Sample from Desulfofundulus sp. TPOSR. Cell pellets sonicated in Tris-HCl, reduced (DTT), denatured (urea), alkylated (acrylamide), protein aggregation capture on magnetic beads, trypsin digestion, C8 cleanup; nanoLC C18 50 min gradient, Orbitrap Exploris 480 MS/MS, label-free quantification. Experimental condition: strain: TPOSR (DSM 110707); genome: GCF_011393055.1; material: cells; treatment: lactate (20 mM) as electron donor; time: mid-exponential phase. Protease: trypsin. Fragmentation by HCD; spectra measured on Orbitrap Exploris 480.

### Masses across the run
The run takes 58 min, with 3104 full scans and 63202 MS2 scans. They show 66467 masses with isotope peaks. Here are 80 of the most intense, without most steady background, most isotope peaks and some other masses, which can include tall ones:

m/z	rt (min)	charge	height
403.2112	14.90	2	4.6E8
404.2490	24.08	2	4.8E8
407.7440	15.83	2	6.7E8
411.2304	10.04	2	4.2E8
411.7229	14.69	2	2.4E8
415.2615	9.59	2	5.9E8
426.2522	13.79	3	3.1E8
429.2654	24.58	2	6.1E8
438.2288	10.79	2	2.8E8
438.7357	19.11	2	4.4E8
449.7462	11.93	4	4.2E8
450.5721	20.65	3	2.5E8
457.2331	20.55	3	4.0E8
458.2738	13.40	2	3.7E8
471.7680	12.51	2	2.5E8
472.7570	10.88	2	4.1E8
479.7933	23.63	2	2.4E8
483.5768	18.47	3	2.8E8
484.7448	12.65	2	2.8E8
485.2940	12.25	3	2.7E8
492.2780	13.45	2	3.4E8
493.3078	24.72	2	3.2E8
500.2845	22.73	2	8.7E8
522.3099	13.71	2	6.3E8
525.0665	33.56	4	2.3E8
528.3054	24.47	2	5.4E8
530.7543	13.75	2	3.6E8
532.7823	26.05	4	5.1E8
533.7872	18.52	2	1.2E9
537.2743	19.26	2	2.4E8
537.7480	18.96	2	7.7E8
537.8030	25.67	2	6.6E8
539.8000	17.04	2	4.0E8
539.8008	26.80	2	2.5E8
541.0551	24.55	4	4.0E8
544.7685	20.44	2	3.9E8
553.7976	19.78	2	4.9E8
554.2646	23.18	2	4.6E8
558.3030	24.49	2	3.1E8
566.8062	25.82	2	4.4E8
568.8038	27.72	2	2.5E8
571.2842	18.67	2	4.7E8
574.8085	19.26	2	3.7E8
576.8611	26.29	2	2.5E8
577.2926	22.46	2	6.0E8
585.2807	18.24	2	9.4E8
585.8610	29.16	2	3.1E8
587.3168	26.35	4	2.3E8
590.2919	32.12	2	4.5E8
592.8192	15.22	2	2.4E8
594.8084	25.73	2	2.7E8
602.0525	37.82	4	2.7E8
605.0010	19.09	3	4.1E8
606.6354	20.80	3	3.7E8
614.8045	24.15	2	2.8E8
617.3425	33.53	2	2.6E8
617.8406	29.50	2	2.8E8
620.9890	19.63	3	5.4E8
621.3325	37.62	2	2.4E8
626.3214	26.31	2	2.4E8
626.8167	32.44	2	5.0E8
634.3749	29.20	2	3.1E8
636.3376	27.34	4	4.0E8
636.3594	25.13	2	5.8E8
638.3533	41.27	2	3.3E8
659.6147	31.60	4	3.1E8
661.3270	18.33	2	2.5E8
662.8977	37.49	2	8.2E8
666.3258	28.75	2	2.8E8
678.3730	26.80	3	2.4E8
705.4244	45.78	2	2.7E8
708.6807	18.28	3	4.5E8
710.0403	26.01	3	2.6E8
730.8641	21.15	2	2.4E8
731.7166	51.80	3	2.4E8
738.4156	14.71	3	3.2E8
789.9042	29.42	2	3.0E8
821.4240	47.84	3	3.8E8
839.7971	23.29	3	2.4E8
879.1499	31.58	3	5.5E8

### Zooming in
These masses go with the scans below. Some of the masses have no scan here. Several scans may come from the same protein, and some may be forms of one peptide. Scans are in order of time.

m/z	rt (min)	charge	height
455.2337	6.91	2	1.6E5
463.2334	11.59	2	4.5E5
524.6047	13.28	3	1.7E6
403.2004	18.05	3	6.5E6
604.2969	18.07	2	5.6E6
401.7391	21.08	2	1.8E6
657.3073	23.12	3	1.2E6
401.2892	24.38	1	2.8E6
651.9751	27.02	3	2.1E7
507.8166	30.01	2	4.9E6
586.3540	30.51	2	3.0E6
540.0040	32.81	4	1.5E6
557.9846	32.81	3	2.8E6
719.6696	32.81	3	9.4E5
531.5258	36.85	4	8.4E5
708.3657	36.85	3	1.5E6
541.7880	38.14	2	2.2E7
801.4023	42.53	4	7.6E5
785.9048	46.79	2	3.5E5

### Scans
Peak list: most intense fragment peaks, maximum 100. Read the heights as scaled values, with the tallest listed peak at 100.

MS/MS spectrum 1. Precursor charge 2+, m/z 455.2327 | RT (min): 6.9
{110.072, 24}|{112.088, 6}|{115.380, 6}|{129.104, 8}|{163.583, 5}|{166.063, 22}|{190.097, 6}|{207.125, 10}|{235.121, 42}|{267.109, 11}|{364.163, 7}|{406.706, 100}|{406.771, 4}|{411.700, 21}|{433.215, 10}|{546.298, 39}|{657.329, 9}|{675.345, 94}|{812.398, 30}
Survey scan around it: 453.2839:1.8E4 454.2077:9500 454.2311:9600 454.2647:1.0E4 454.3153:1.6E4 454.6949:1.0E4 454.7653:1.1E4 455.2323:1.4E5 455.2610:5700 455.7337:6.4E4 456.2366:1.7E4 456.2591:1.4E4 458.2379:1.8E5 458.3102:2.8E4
Matched peaks:
110.072 Imm-H
112.088 Imm-R-NH3
207.125 a2
235.121 b2
267.109 internal-HE
364.163 b3
406.706 y7++
433.215 y4
546.298 y5
657.329 y6-H2O
675.345 y6
812.398 y7
Top candidate: PHEINGSR 0.98
Source protein: Signal recognition particle protein (ffh, A0A1M6KU80, Desulfofundulus thermosubterraneus)

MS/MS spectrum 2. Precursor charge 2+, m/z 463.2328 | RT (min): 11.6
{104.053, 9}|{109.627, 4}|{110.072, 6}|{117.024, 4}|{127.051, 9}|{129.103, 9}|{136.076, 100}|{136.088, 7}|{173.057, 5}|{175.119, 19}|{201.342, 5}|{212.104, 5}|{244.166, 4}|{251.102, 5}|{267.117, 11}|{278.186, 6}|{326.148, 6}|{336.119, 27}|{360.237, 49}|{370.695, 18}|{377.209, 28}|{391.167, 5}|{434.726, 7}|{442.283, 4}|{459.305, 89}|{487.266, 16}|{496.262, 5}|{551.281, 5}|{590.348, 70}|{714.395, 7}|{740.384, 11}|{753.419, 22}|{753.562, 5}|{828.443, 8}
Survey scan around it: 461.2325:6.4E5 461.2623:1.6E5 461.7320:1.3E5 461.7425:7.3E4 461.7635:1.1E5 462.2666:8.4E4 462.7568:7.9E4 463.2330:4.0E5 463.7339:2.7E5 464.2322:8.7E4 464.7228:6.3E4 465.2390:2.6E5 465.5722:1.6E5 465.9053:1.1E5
Matched peaks:
104.053 Imm-M
136.076 Imm-Y
173.057 b2
175.119 y1
336.119 b3
360.237 y3
377.209 y6++
434.726 y7++
442.283 y4-NH3
459.305 y4
590.348 y5
753.419 y6
Top candidate: GDYMVGKR 0.99
Source protein: Ketol-acid reductoisomerase (NADP(+)) (ilvC, A0A1M6E5V0, Desulfofundulus thermosubterraneus)

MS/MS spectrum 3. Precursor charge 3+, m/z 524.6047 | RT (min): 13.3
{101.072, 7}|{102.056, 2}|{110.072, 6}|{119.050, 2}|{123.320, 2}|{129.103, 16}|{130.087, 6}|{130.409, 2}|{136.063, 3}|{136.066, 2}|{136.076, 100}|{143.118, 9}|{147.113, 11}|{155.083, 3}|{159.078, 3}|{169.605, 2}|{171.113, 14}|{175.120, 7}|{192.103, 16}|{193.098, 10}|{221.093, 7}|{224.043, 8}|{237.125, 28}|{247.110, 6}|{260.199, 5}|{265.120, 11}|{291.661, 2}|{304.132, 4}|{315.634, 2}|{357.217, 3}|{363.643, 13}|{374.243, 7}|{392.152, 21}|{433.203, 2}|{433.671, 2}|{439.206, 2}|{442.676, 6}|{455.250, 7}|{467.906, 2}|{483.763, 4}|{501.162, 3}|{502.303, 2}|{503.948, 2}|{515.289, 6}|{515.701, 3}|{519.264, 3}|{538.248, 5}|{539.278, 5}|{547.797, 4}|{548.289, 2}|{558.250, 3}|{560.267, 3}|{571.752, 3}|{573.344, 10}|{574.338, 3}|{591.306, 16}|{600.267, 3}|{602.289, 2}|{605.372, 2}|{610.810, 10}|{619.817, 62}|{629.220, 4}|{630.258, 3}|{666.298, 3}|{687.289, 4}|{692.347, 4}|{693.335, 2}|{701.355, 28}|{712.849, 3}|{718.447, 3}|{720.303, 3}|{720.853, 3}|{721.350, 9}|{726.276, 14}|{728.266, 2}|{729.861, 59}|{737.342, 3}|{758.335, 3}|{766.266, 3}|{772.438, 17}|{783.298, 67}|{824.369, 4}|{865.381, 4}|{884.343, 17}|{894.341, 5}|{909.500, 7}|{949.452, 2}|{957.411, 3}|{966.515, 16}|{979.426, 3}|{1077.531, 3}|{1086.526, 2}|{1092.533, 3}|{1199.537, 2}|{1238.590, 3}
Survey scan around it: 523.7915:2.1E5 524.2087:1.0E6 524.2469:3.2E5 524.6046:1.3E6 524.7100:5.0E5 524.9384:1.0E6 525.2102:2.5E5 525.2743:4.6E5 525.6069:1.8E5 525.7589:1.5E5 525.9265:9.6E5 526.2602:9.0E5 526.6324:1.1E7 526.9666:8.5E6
Matched peaks:
101.072 Imm-Q
110.072 Imm-H
129.103 y1-H2O
130.087 y1-NH3
136.076 Imm-Y
143.118 a2
147.113 y1
171.113 b2
193.098 internal-GY-CO
221.093 internal-GY
260.199 y2
357.217 y3-NH3
374.243 y3
455.250 y8++
467.906 y13+++
483.763 y9++
502.303 y4
539.278 y10-NH3++
547.797 y10++
573.344 y5
591.306 y11++
610.810 y12-H2O++
619.817 y12++
692.347 y13-H2O++
701.355 y13++
720.853 y14-H2O++
721.350 y14-NH3++
729.861 y14++
772.438 y7
909.500 y8
966.515 y9
1077.531 y10-NH3
Top candidate: LGYGSQGHAQAQNLK 0.80; IGYGSQGHAQAQNLK 0.20
Leucine and isoleucine cannot be told apart here.
Source protein: Ketol-acid reductoisomerase (NADP(+)) (ilvC, A0A1M6E5V0, Desulfofundulus thermosubterraneus)

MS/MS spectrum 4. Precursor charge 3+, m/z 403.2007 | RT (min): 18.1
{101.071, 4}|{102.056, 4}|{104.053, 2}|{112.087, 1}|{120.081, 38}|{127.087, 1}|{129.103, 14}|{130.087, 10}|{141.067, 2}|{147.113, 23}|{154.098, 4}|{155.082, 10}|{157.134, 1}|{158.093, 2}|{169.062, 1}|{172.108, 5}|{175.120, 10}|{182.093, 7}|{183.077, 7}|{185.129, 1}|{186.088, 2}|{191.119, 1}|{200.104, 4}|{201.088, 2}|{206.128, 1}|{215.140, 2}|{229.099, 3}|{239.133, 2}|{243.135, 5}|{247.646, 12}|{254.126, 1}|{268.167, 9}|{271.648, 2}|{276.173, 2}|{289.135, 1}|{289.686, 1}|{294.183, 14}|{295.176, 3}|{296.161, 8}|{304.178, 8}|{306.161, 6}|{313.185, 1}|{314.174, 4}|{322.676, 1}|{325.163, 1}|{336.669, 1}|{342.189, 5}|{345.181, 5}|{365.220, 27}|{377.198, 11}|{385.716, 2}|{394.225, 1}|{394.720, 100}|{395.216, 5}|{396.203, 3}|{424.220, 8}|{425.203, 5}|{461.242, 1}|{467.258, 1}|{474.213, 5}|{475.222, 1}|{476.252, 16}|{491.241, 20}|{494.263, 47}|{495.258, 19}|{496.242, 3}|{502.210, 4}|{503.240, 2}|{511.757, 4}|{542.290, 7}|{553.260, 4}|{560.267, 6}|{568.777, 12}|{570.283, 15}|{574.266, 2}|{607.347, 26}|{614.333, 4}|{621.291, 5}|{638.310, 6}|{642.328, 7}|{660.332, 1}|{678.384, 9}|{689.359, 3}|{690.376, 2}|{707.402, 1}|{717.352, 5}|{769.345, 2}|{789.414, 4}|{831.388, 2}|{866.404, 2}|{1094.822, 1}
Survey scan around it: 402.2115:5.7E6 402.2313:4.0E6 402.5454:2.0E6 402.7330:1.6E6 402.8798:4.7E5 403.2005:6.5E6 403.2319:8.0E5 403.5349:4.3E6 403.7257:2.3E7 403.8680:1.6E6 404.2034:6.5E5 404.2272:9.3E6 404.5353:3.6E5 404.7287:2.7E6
Matched peaks:
104.053 Imm-M
112.087 Imm-R-NH3
120.081 Imm-F
158.093 a2
169.062 b2-NH3
175.120 y1
186.088 b2
289.135 y2-NH3
306.161 y2
325.163 b3-NH3
342.189 b3
377.198 y3
474.213 y4-NH3
491.241 y4
503.240 y8-NH3++
511.757 y8++
542.290 a5
553.260 b5-NH3
560.267 y9-NH3++
568.777 y9++
570.283 b5
638.310 y5
689.359 a6
717.352 b6
769.345 y6
831.388 b7
866.404 y7
Top candidate: ANRPMFNAMR 0.99
Source protein: a variant or close relative of Ketol-acid reductoisomerase (NADP(+)) (ilvC, A0A1M6E5V0, Desulfofundulus thermosubterraneus)

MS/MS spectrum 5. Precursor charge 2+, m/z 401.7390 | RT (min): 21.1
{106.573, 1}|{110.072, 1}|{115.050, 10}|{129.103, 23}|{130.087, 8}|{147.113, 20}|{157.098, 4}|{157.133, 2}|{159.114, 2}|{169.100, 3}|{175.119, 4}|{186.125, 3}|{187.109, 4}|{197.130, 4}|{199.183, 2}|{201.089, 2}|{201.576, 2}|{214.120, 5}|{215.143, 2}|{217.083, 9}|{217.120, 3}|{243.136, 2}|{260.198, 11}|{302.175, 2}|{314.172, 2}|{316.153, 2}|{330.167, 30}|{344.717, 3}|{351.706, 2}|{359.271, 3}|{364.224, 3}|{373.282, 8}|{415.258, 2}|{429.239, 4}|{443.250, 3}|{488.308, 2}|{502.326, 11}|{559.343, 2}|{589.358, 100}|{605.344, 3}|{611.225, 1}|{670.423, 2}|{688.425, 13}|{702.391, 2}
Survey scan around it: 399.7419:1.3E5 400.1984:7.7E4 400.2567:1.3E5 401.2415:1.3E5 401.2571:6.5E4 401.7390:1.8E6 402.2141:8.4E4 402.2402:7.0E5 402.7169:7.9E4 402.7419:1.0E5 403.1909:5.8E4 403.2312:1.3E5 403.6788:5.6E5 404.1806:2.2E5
Matched peaks:
115.050 b2
129.103 y1-H2O
130.087 y1-NH3
147.113 y1
157.098 internal-GV
159.114 internal-VS-CO
169.100 internal-VS-H2O
186.125 a3
187.109 internal-VS
214.120 b3
217.083 internal-SE
243.136 internal-EL
260.198 y2
316.153 internal-VSE
330.167 internal-SEL
344.717 y6++
364.224 y7-H2O++
373.282 y3
443.250 internal-SELI
502.326 y4
589.358 y5
670.423 y6-H2O
688.425 y6
Top candidate: GGVSELIK 0.99
Source protein: Ketol-acid reductoisomerase (NADP(+)) (ilvC, A0A1M6E5V0, Desulfofundulus thermosubterraneus)

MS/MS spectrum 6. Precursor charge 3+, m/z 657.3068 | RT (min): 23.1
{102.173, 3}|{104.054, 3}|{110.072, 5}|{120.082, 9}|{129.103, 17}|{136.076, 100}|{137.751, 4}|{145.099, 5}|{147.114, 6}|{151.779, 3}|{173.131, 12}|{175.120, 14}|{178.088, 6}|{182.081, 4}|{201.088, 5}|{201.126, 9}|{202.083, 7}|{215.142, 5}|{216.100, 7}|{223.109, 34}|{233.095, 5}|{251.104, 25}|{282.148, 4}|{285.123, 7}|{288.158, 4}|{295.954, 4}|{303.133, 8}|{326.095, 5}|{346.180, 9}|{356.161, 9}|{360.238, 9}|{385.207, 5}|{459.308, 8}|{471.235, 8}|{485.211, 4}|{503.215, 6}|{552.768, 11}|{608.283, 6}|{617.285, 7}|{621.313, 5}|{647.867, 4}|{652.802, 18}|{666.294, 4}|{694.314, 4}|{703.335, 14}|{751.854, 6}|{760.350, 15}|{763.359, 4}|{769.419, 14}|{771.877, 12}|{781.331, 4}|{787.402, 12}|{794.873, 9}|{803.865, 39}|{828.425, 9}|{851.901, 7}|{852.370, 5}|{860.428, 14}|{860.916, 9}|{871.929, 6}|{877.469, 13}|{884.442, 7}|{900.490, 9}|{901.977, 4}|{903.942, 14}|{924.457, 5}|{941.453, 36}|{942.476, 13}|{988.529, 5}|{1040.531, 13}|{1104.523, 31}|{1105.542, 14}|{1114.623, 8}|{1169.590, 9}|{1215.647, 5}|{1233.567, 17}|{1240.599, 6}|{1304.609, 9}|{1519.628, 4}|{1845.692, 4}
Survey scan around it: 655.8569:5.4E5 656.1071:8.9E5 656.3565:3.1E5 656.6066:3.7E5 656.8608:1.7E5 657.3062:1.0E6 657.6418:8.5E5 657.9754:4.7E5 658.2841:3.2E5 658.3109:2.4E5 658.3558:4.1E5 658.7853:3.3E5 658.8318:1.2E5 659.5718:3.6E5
Against scan 2, this peptide measures about 1044.45 Da heavier. Shared peaks include scan 2's y1, y3 and y4.
Matched peaks:
104.054 Imm-M
136.076 Imm-Y
173.131 internal-SI-CO
175.120 y1
201.088 internal-AE
201.126 internal-SI
202.083 internal-SN
216.100 internal-NT
223.109 a2
233.095 b2-H2O
251.104 b2
285.123 internal-SNT-H2O
288.158 internal-SIS
303.133 internal-SNT
346.180 b3-H2O
360.238 y3
385.207 y6++
459.308 y4
471.235 y8++
552.768 y9++
608.283 y10-H2O++
617.285 y10++
652.802 y11++
694.314 y12-H2O++
703.335 y12++
751.854 y13-NH3++
760.350 y13++
769.419 y6
794.873 y14-H2O++
803.865 y14++
851.901 y15-NH3++
860.428 y15++
871.929 y16-CH4SO++
884.442 y7
903.942 y16++
941.453 y8
1040.531 y9-CH4SO
1104.523 y9
1233.567 y10
1240.599 y11-CH4SO
1304.609 y11
Top candidate: YSISNTAEYGDYM(+15.99)VGKR 0.99
Source protein: Ketol-acid reductoisomerase (NADP(+)) (ilvC, A0A1M6E5V0, Desulfofundulus thermosubterraneus)

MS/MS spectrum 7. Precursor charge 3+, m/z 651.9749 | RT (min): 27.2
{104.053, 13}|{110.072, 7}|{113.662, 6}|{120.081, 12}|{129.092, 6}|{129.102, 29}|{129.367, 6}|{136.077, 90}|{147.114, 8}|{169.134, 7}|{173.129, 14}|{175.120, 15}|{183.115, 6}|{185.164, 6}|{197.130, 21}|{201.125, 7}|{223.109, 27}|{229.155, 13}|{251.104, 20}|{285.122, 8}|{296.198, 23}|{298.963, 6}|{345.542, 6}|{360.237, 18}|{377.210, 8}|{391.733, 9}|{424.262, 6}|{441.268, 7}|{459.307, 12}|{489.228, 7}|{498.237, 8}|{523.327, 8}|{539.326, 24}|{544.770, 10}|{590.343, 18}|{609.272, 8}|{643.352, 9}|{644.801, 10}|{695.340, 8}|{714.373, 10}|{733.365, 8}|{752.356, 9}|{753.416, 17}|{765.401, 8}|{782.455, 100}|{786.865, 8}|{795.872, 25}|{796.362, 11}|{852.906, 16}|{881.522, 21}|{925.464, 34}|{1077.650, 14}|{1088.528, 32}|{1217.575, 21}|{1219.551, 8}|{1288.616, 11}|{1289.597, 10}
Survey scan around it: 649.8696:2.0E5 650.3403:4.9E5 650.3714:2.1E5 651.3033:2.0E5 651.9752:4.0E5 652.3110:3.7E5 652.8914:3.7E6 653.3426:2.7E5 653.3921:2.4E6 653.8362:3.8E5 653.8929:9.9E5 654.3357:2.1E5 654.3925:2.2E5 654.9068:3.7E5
Compared with scan 6, this peptide measures about 16.00 Da lighter. Shared peaks include scan 6's b2, y1, y3 and y4. Moved by the same mass, divided by the ion's charge: scan 6's y6 to 753.416, y6++ to 377.210, y8 to 925.464, y9 to 1088.528, y9++ to 544.770.
Matched peaks:
104.053 Imm-M
136.077 Imm-Y
173.129 internal-SI-CO
175.120 y1
183.115 internal-SI-H2O
201.125 internal-SI
223.109 a2
251.104 b2
360.237 y3
377.210 y6++
459.307 y4
544.770 y9++
590.343 y5
644.801 y11++
695.340 y12++
752.356 y13++
753.416 y6
786.865 y14-H2O++
795.872 y14++
925.464 y8
1088.528 y9
1217.575 y10
1288.616 y11
Top candidate: YSISNTAEYGDYMVGKR 0.99
Source protein: Ketol-acid reductoisomerase (NADP(+)) (ilvC, A0A1M6E5V0, Desulfofundulus thermosubterraneus)
Likely also present: AGVPVVPGSPGVLR/2 at m/z 652.89, with b5 424.262, b6 523.327, y8 782.455, y9 881.522, y11 1077.650

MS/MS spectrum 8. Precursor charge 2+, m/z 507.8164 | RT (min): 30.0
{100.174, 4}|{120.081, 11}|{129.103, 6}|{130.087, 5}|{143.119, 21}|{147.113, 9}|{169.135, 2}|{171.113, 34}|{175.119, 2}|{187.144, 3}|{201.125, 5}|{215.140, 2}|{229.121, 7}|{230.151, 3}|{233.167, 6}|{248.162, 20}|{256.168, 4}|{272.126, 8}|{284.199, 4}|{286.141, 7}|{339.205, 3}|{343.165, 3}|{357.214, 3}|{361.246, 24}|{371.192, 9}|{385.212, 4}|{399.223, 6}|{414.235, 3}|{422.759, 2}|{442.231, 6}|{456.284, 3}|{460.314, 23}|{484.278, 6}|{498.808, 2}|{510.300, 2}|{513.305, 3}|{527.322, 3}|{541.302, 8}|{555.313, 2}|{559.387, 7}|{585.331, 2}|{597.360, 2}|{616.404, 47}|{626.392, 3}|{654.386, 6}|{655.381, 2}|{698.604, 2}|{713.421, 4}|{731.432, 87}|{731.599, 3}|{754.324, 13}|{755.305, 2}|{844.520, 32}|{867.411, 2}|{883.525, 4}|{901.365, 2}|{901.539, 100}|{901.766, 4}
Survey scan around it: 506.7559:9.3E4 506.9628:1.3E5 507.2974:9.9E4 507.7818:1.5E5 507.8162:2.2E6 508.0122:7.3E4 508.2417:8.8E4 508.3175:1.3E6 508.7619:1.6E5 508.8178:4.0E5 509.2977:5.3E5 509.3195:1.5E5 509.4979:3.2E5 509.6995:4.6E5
Matched peaks:
129.103 y1-H2O
130.087 y1-NH3
143.119 a2
147.113 y1
171.113 b2
187.144 internal-LT-CO
201.125 internal-LD-CO
215.140 internal-LT
229.121 internal-LD
230.151 y2-H2O
248.162 y2
256.168 internal-GVV
272.126 internal-DGV
284.199 b3
286.141 internal-GLD
343.165 internal-GLDG
357.214 y7-H2O++
361.246 y3
371.192 internal-DGVV
385.212 internal-LDGV
399.223 b4
422.759 y8++
460.314 y4
498.808 precursor-H2O++
527.322 a6
555.313 b6
559.387 y5
616.404 y6
626.392 a7
654.386 b7
713.421 y7-H2O
731.432 y7
844.520 y8
883.525 y9-H2O
901.539 y9
Top candidate: LGLDGVVLTK 0.99
Source protein: Signal recognition particle protein (ffh, A0A1M6KU80, Desulfofundulus thermosubterraneus)

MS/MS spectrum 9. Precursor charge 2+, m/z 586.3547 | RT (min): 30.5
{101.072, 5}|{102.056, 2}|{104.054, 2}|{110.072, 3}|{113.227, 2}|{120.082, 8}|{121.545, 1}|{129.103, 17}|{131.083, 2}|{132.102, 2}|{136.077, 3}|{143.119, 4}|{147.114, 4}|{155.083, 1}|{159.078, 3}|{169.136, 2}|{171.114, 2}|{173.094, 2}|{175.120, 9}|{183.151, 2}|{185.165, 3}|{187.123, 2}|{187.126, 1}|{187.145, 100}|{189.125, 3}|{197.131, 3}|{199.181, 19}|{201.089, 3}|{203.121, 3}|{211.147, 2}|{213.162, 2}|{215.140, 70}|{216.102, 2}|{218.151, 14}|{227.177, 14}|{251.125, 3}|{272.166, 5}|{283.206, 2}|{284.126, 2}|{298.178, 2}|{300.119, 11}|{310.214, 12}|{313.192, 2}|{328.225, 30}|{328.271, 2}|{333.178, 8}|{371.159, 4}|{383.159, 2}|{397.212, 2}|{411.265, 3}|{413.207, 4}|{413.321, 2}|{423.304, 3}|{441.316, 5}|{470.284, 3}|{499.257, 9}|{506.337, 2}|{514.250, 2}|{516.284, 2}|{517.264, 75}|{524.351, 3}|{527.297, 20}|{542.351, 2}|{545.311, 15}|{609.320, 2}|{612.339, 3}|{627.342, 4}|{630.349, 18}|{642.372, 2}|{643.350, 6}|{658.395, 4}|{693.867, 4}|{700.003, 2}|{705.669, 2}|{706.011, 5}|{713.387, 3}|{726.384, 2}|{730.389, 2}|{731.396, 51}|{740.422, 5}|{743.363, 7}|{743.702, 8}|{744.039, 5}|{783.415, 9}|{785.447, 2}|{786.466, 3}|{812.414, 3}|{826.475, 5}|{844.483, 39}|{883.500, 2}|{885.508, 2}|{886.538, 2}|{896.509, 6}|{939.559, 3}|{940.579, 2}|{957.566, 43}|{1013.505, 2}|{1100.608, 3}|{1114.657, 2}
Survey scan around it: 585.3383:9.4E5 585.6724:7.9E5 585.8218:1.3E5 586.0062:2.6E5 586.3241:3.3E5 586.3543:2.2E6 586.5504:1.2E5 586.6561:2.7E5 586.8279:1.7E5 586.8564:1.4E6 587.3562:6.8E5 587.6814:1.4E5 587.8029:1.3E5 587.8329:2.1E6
Matched peaks:
102.056 Imm-E
171.114 y2-H2O
187.145 a2
189.125 y2
197.131 b2-H2O
199.181 internal-LI-CO
215.140 b2
227.177 internal-LI
310.214 b3-H2O
328.225 b3
470.284 y9-H2O++
524.351 b5-H2O
612.339 y6-H2O
630.349 y6
713.387 y7-H2O
731.396 y7
826.475 y8-H2O
844.483 y8
939.559 y9-H2O
957.566 y9
Top candidate: TLIITEKPSVA 0.99
Source protein: DNA topoisomerase (topB, A0A6N7ITI0, Desulfofundulus thermobenzoicus)

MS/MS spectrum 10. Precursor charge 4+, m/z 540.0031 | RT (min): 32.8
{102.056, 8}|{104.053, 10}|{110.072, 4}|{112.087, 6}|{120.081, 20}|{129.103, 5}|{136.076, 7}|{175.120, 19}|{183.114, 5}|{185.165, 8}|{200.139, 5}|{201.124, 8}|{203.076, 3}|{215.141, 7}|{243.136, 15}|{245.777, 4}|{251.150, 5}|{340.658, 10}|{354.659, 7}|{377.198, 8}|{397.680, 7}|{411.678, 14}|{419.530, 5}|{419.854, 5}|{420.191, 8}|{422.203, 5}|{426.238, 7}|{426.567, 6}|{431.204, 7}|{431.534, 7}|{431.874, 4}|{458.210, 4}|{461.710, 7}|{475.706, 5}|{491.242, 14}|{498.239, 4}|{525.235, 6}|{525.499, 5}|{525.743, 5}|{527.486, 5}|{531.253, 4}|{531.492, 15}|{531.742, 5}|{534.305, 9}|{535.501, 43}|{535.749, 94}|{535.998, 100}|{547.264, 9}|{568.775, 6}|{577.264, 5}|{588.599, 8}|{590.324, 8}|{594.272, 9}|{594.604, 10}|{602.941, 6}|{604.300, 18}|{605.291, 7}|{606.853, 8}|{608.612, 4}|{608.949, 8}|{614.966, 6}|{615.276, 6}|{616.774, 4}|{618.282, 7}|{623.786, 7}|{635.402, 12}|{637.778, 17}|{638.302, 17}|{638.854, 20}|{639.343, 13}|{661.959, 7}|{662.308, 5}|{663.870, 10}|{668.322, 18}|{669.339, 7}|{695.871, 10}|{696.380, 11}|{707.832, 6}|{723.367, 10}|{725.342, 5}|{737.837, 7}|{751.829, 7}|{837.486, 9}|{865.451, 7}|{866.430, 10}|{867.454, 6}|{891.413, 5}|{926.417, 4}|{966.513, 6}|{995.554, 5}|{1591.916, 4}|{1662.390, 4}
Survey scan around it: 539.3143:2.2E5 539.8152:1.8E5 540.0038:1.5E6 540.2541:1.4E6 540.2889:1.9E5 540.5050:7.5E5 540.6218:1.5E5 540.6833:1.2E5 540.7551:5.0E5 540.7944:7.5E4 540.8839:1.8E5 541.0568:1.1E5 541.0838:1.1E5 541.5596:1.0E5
Against scan 4, this peptide measures about 949.40 Da heavier. Shared peaks include scan 4's y1, y3, y4, y5 and y9++.
Matched peaks:
104.053 Imm-M
112.087 Imm-R-NH3
120.081 Imm-F
175.120 y1
377.198 y3
491.242 y4
535.501 precursor-H2O++++
535.749 precursor-NH3++++
535.998 precursor-NH3++++ isotope
568.775 y9++
577.264 y14+++
604.300 y10++
614.966 y15+++
637.778 b10-NH3++
638.302 y5
668.322 y11++
725.342 y12++
751.829 b12-NH3++
926.417 b15++
Top candidate: QWILENQANRPMFNAMR, carrying a potassium ion in place of a proton (+37.956 Da) at an undetermined site 0.90
Source protein: a variant or close relative of Ketol-acid reductoisomerase (NADP(+)) (ilvC, A0A1M6E5V0, Desulfofundulus thermosubterraneus)

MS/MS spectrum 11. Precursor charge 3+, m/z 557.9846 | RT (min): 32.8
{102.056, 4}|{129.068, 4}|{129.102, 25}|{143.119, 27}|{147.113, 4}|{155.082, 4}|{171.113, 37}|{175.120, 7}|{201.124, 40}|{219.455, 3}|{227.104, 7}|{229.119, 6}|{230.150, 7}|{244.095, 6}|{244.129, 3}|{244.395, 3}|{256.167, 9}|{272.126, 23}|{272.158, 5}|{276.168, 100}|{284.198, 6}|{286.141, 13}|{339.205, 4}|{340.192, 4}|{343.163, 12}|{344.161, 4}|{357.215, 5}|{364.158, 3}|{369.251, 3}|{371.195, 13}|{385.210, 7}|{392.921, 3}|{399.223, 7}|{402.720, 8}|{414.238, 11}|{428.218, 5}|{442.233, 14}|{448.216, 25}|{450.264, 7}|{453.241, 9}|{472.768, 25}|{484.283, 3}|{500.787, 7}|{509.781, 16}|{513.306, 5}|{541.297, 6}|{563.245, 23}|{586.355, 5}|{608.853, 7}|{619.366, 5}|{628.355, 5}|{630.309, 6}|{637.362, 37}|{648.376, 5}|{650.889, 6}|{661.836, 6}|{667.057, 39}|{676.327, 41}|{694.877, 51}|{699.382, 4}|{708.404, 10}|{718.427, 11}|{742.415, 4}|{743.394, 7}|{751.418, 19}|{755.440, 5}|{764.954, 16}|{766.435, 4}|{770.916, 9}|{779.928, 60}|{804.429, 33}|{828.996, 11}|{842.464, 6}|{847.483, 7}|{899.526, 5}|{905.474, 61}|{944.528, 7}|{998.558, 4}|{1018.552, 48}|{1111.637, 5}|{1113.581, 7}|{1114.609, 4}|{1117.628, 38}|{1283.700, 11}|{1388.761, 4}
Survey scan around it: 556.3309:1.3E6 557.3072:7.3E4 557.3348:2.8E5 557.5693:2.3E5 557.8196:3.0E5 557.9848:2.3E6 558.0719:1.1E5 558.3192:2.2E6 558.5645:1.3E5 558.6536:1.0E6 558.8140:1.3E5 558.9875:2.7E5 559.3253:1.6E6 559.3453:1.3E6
Compared with scan 8, this peptide measures about 657.31 Da heavier. Shared peaks include scan 8's b2, b3 and b4. Shifted by that mass, divided by the ion's charge: that scan's y1 to 804.429 (y7 here), y2 to 905.474 (y8 here), y3 to 1018.552 (y9 here), y4 to 1117.628 (y10 here), y8++ to 751.418 (y14++ here).
Matched peaks:
143.119 a2
171.113 b2
175.120 y1
201.124 internal-LD-CO
229.119 internal-LD
230.150 internal-TK
256.167 internal-GVV
272.126 internal-DGV
276.168 y2
284.198 b3
286.141 internal-GLD
343.163 internal-GLDG
357.215 internal-KLD
369.251 internal-GVVL
371.195 internal-DGVV
385.210 internal-LDGV
399.223 b4
402.720 y7++
414.238 internal-KLDG
448.216 y4
453.241 y8++
509.781 y9++
563.245 y5
608.853 y11++
628.355 y12-H2O++
637.362 y12++
676.327 y6
694.877 y13++
742.415 y14-H2O++
751.418 y14++
770.916 y15-H2O++
779.928 y15++
804.429 y7
905.474 y8
1018.552 y9
1117.628 y10
Top candidate: LGLDGVVLTKLDGDTR 0.99
Source protein: Signal recognition particle protein (ffh, A0A1M6KU80, Desulfofundulus thermosubterraneus)

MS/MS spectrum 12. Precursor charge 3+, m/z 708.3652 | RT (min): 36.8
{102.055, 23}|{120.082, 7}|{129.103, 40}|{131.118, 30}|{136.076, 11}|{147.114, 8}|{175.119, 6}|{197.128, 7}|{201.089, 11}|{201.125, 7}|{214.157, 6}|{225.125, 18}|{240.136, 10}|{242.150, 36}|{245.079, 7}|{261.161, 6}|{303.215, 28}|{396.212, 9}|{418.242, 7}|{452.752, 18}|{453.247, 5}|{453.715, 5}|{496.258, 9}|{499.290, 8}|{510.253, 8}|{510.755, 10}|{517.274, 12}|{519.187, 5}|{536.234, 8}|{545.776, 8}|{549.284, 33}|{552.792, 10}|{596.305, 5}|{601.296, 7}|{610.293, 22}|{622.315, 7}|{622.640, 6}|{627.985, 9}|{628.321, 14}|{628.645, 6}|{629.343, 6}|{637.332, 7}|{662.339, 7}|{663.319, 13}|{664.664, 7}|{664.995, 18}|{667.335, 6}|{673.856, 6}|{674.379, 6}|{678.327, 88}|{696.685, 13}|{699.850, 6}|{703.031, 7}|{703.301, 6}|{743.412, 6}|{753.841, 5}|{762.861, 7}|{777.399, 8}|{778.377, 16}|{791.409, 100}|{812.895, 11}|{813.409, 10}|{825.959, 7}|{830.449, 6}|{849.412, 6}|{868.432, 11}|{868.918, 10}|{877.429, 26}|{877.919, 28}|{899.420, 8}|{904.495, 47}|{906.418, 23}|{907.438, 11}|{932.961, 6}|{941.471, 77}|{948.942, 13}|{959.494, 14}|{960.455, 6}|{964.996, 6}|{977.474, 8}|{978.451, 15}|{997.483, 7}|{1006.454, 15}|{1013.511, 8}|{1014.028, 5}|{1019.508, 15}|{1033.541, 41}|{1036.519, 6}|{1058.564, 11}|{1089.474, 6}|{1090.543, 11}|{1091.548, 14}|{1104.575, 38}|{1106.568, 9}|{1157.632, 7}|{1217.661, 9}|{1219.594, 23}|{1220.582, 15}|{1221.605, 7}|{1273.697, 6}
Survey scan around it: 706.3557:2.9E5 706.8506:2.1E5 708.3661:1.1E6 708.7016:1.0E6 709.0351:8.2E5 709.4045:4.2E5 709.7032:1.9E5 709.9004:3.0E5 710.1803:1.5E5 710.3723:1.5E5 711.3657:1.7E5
Matched peaks:
102.055 Imm-E
129.103 y1-H2O
136.076 Imm-Y
147.114 y1
201.089 internal-AE
214.157 a2
225.125 b2-NH3
242.150 b2
245.079 internal-DE
303.215 y2
396.212 y6++
418.242 y3
452.752 y7++
453.715 b7++
499.290 b4
510.253 b8++
510.755 b8++ isotope
517.274 y8++
536.234 internal-KEYD
545.776 b9++
549.284 y4
552.792 y9++
601.296 b10-H2O++
610.293 b10++
627.985 y15+++
628.321 y15+++ isotope
673.856 y11++
678.327 y5
791.409 y6
812.895 y13++
868.918 y14-NH3++
877.429 y14++
904.495 y7
906.418 b7
932.961 y15-NH3++
941.471 y15++
1019.508 b8
1033.541 y8
1090.543 b9
1091.548 b9 isotope
1104.575 y9
1217.661 y10
1219.594 b10
Top candidate: LQKEYDELAELLEMDRK 0.99
Source protein: Cell division protein ZapA (SAMN02745219_01381, A0A1M6F6M1, Desulfofundulus thermosubterraneus)

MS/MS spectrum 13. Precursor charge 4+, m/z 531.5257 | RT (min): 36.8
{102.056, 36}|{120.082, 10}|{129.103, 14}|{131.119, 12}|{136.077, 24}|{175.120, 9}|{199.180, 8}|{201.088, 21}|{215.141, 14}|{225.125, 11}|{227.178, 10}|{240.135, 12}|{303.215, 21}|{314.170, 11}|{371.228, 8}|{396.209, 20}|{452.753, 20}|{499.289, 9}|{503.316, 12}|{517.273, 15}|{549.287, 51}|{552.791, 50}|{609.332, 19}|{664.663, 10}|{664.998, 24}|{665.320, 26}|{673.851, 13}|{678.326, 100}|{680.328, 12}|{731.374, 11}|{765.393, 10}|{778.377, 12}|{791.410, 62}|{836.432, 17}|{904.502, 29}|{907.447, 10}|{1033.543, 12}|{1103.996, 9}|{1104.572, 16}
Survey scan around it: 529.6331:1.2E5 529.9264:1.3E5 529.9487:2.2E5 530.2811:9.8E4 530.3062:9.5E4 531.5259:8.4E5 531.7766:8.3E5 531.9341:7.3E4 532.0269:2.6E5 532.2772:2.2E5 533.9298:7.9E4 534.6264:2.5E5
The same neutral mass as scan 12, in a different charge state and at about the same time. Recurring here: scan 12's y6++, y7, y7++, y8, y8++, y9, y9++ and y11++.
Matched peaks:
102.056 Imm-E
129.103 y1-H2O
136.077 Imm-Y
199.180 internal-LL-CO
201.088 internal-AE
225.125 b2-NH3
227.178 internal-LL
303.215 y2
314.170 internal-ELA
396.209 y6++
452.753 y7++
499.289 b4
517.273 y8++
549.287 y4
552.791 y9++
609.332 y10++
673.851 y11++
678.326 y5
731.374 y12++
791.410 y6
904.502 y7
1033.543 y8
1104.572 y9
Top candidate: LQKEYDELAELLEMDRK 0.99
Source protein: Cell division protein ZapA (SAMN02745219_01381, A0A1M6F6M1, Desulfofundulus thermosubterraneus)

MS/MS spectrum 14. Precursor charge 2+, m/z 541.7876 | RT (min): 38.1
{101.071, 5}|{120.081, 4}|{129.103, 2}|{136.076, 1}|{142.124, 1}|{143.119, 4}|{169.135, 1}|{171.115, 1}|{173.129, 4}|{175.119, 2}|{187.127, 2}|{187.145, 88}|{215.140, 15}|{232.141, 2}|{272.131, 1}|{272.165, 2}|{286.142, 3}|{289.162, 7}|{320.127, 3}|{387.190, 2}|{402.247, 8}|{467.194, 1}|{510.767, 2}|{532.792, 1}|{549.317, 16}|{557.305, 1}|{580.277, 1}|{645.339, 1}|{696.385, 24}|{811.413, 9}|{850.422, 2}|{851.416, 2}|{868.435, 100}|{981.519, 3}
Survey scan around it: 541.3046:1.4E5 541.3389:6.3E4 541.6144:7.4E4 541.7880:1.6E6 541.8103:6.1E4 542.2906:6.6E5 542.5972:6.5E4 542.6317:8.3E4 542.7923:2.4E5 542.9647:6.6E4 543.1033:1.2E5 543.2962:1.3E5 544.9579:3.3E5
Matched peaks:
120.081 Imm-F
143.119 internal-LG-CO
171.115 internal-LG
175.119 y1
187.145 a2
215.140 b2
232.141 y2
286.142 internal-LGD
289.162 y3
320.127 internal-GDF
387.190 b4
402.247 y4
467.194 internal-GDFF
549.317 y5
696.385 y6
811.413 y7
850.422 y8-H2O
868.435 y8
981.519 y9
Top candidate: TLGDFFLGGR 0.99
Source protein: Solute:Na+ symporter, SSS family (SAMN02745219_02828, A0A1M6KAJ2, Desulfofundulus thermosubterraneus)

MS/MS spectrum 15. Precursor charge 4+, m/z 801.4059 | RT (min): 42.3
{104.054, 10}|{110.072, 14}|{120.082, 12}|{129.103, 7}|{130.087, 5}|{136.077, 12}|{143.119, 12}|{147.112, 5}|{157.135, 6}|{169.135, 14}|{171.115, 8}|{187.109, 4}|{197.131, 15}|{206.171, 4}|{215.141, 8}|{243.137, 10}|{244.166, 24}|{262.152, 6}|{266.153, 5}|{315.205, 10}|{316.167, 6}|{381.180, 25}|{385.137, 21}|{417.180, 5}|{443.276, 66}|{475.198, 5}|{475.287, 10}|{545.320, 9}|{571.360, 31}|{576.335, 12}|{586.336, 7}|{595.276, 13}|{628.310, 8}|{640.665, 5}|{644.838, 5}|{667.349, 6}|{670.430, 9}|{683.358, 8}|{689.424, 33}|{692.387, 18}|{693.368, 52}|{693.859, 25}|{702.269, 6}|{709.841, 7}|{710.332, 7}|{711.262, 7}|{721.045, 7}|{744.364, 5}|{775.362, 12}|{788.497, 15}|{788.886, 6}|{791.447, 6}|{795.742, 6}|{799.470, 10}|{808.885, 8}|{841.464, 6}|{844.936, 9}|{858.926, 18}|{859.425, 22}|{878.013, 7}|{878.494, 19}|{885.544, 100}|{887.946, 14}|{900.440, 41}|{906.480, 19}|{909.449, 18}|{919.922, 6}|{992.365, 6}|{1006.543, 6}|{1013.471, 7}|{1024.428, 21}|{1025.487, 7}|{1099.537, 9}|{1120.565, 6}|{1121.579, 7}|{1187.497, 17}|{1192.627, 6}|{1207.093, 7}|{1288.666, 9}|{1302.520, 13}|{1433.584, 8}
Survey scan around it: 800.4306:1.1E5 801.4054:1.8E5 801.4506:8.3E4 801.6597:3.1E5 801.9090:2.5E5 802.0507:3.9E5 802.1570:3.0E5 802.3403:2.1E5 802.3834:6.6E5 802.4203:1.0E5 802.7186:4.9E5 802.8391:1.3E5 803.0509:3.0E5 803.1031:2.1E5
Matched peaks: none made
Top candidate: no reliable match

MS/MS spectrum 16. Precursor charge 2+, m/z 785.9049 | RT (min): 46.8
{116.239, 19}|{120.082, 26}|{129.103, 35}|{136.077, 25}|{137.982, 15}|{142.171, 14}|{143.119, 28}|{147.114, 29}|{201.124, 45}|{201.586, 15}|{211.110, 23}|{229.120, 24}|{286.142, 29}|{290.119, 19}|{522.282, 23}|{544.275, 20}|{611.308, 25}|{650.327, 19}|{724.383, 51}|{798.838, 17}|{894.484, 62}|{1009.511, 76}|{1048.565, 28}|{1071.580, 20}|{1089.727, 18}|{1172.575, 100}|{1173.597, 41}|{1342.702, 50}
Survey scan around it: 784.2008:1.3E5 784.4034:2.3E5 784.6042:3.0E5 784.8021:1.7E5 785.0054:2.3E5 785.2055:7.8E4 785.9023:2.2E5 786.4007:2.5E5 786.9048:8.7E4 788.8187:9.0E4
Matched peaks:
136.077 Imm-Y
201.124 a2
211.110 b2-H2O
229.120 b2
286.142 b3
544.275 b5-H2O
611.308 y4
724.383 y5
894.484 y7
1009.511 y8
1172.575 y9
1342.702 y11
Top candidate: EVGLYDGILSWYR 0.99
Source protein: Uncharacterized protein (SAMN02745219_00340, A0A1M6B8E5, Desulfofundulus thermosubterraneus)

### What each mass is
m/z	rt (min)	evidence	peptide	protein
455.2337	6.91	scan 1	PHEINGSR	ffh
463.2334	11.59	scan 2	GDYMVGKR	ilvC
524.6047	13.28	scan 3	LGYGSQGHAQAQNLK (I or L uncertain)	ilvC
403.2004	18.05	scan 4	ANRPMFNAMR	a variant or close relative of ilvC
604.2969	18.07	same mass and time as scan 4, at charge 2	ANRPMFNAMR	a variant or close relative of ilvC
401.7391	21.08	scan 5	GGVSELIK	ilvC
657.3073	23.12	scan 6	YSISNTAEYGDYM(+15.99)VGKR	ilvC
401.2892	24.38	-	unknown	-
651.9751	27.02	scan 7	YSISNTAEYGDYMVGKR	ilvC
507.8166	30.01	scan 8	LGLDGVVLTK	ffh
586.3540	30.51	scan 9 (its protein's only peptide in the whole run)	TLIITEKPSVA	topB (rests on one peptide)
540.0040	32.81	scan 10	QWILENQANRPMFNAMR with a potassium ion in place of a proton (+37.956 Da); the site is not settled	a variant or close relative of ilvC
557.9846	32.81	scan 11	LGLDGVVLTKLDGDTR	ffh
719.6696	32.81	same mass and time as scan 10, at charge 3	QWILENQANRPMFNAMR, carrying a potassium ion in place of a proton (+37.956 Da) at an undetermined site	a variant or close relative of ilvC
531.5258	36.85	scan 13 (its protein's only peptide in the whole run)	LQKEYDELAELLEMDRK	Cell division protein ZapA (A0A1M6F6M1) (rests on one peptide)
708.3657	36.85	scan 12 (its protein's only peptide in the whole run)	LQKEYDELAELLEMDRK	Cell division protein ZapA (A0A1M6F6M1) (rests on one peptide)
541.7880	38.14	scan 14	TLGDFFLGGR	Solute:Na+ symporter, SSS family (A0A1M6KAJ2)
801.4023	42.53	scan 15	unknown	-
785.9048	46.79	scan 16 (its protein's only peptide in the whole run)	EVGLYDGILSWYR	Uncharacterized protein (A0A1M6B8E5) (rests on one peptide)

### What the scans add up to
- Scans 1, 8 and 11: 3 peptides of Signal recognition particle protein (ffh, A0A1M6KU80, Desulfofundulus thermosubterraneus). These scans cover residues 231-246 and 382-389 of its 447 residues.
- Scans 2, 3, 4, 5, 6, 7 and 10: 6 peptides of Ketol-acid reductoisomerase (NADP(+)) (ilvC, A0A1M6E5V0, Desulfofundulus thermosubterraneus) or of its close relatives.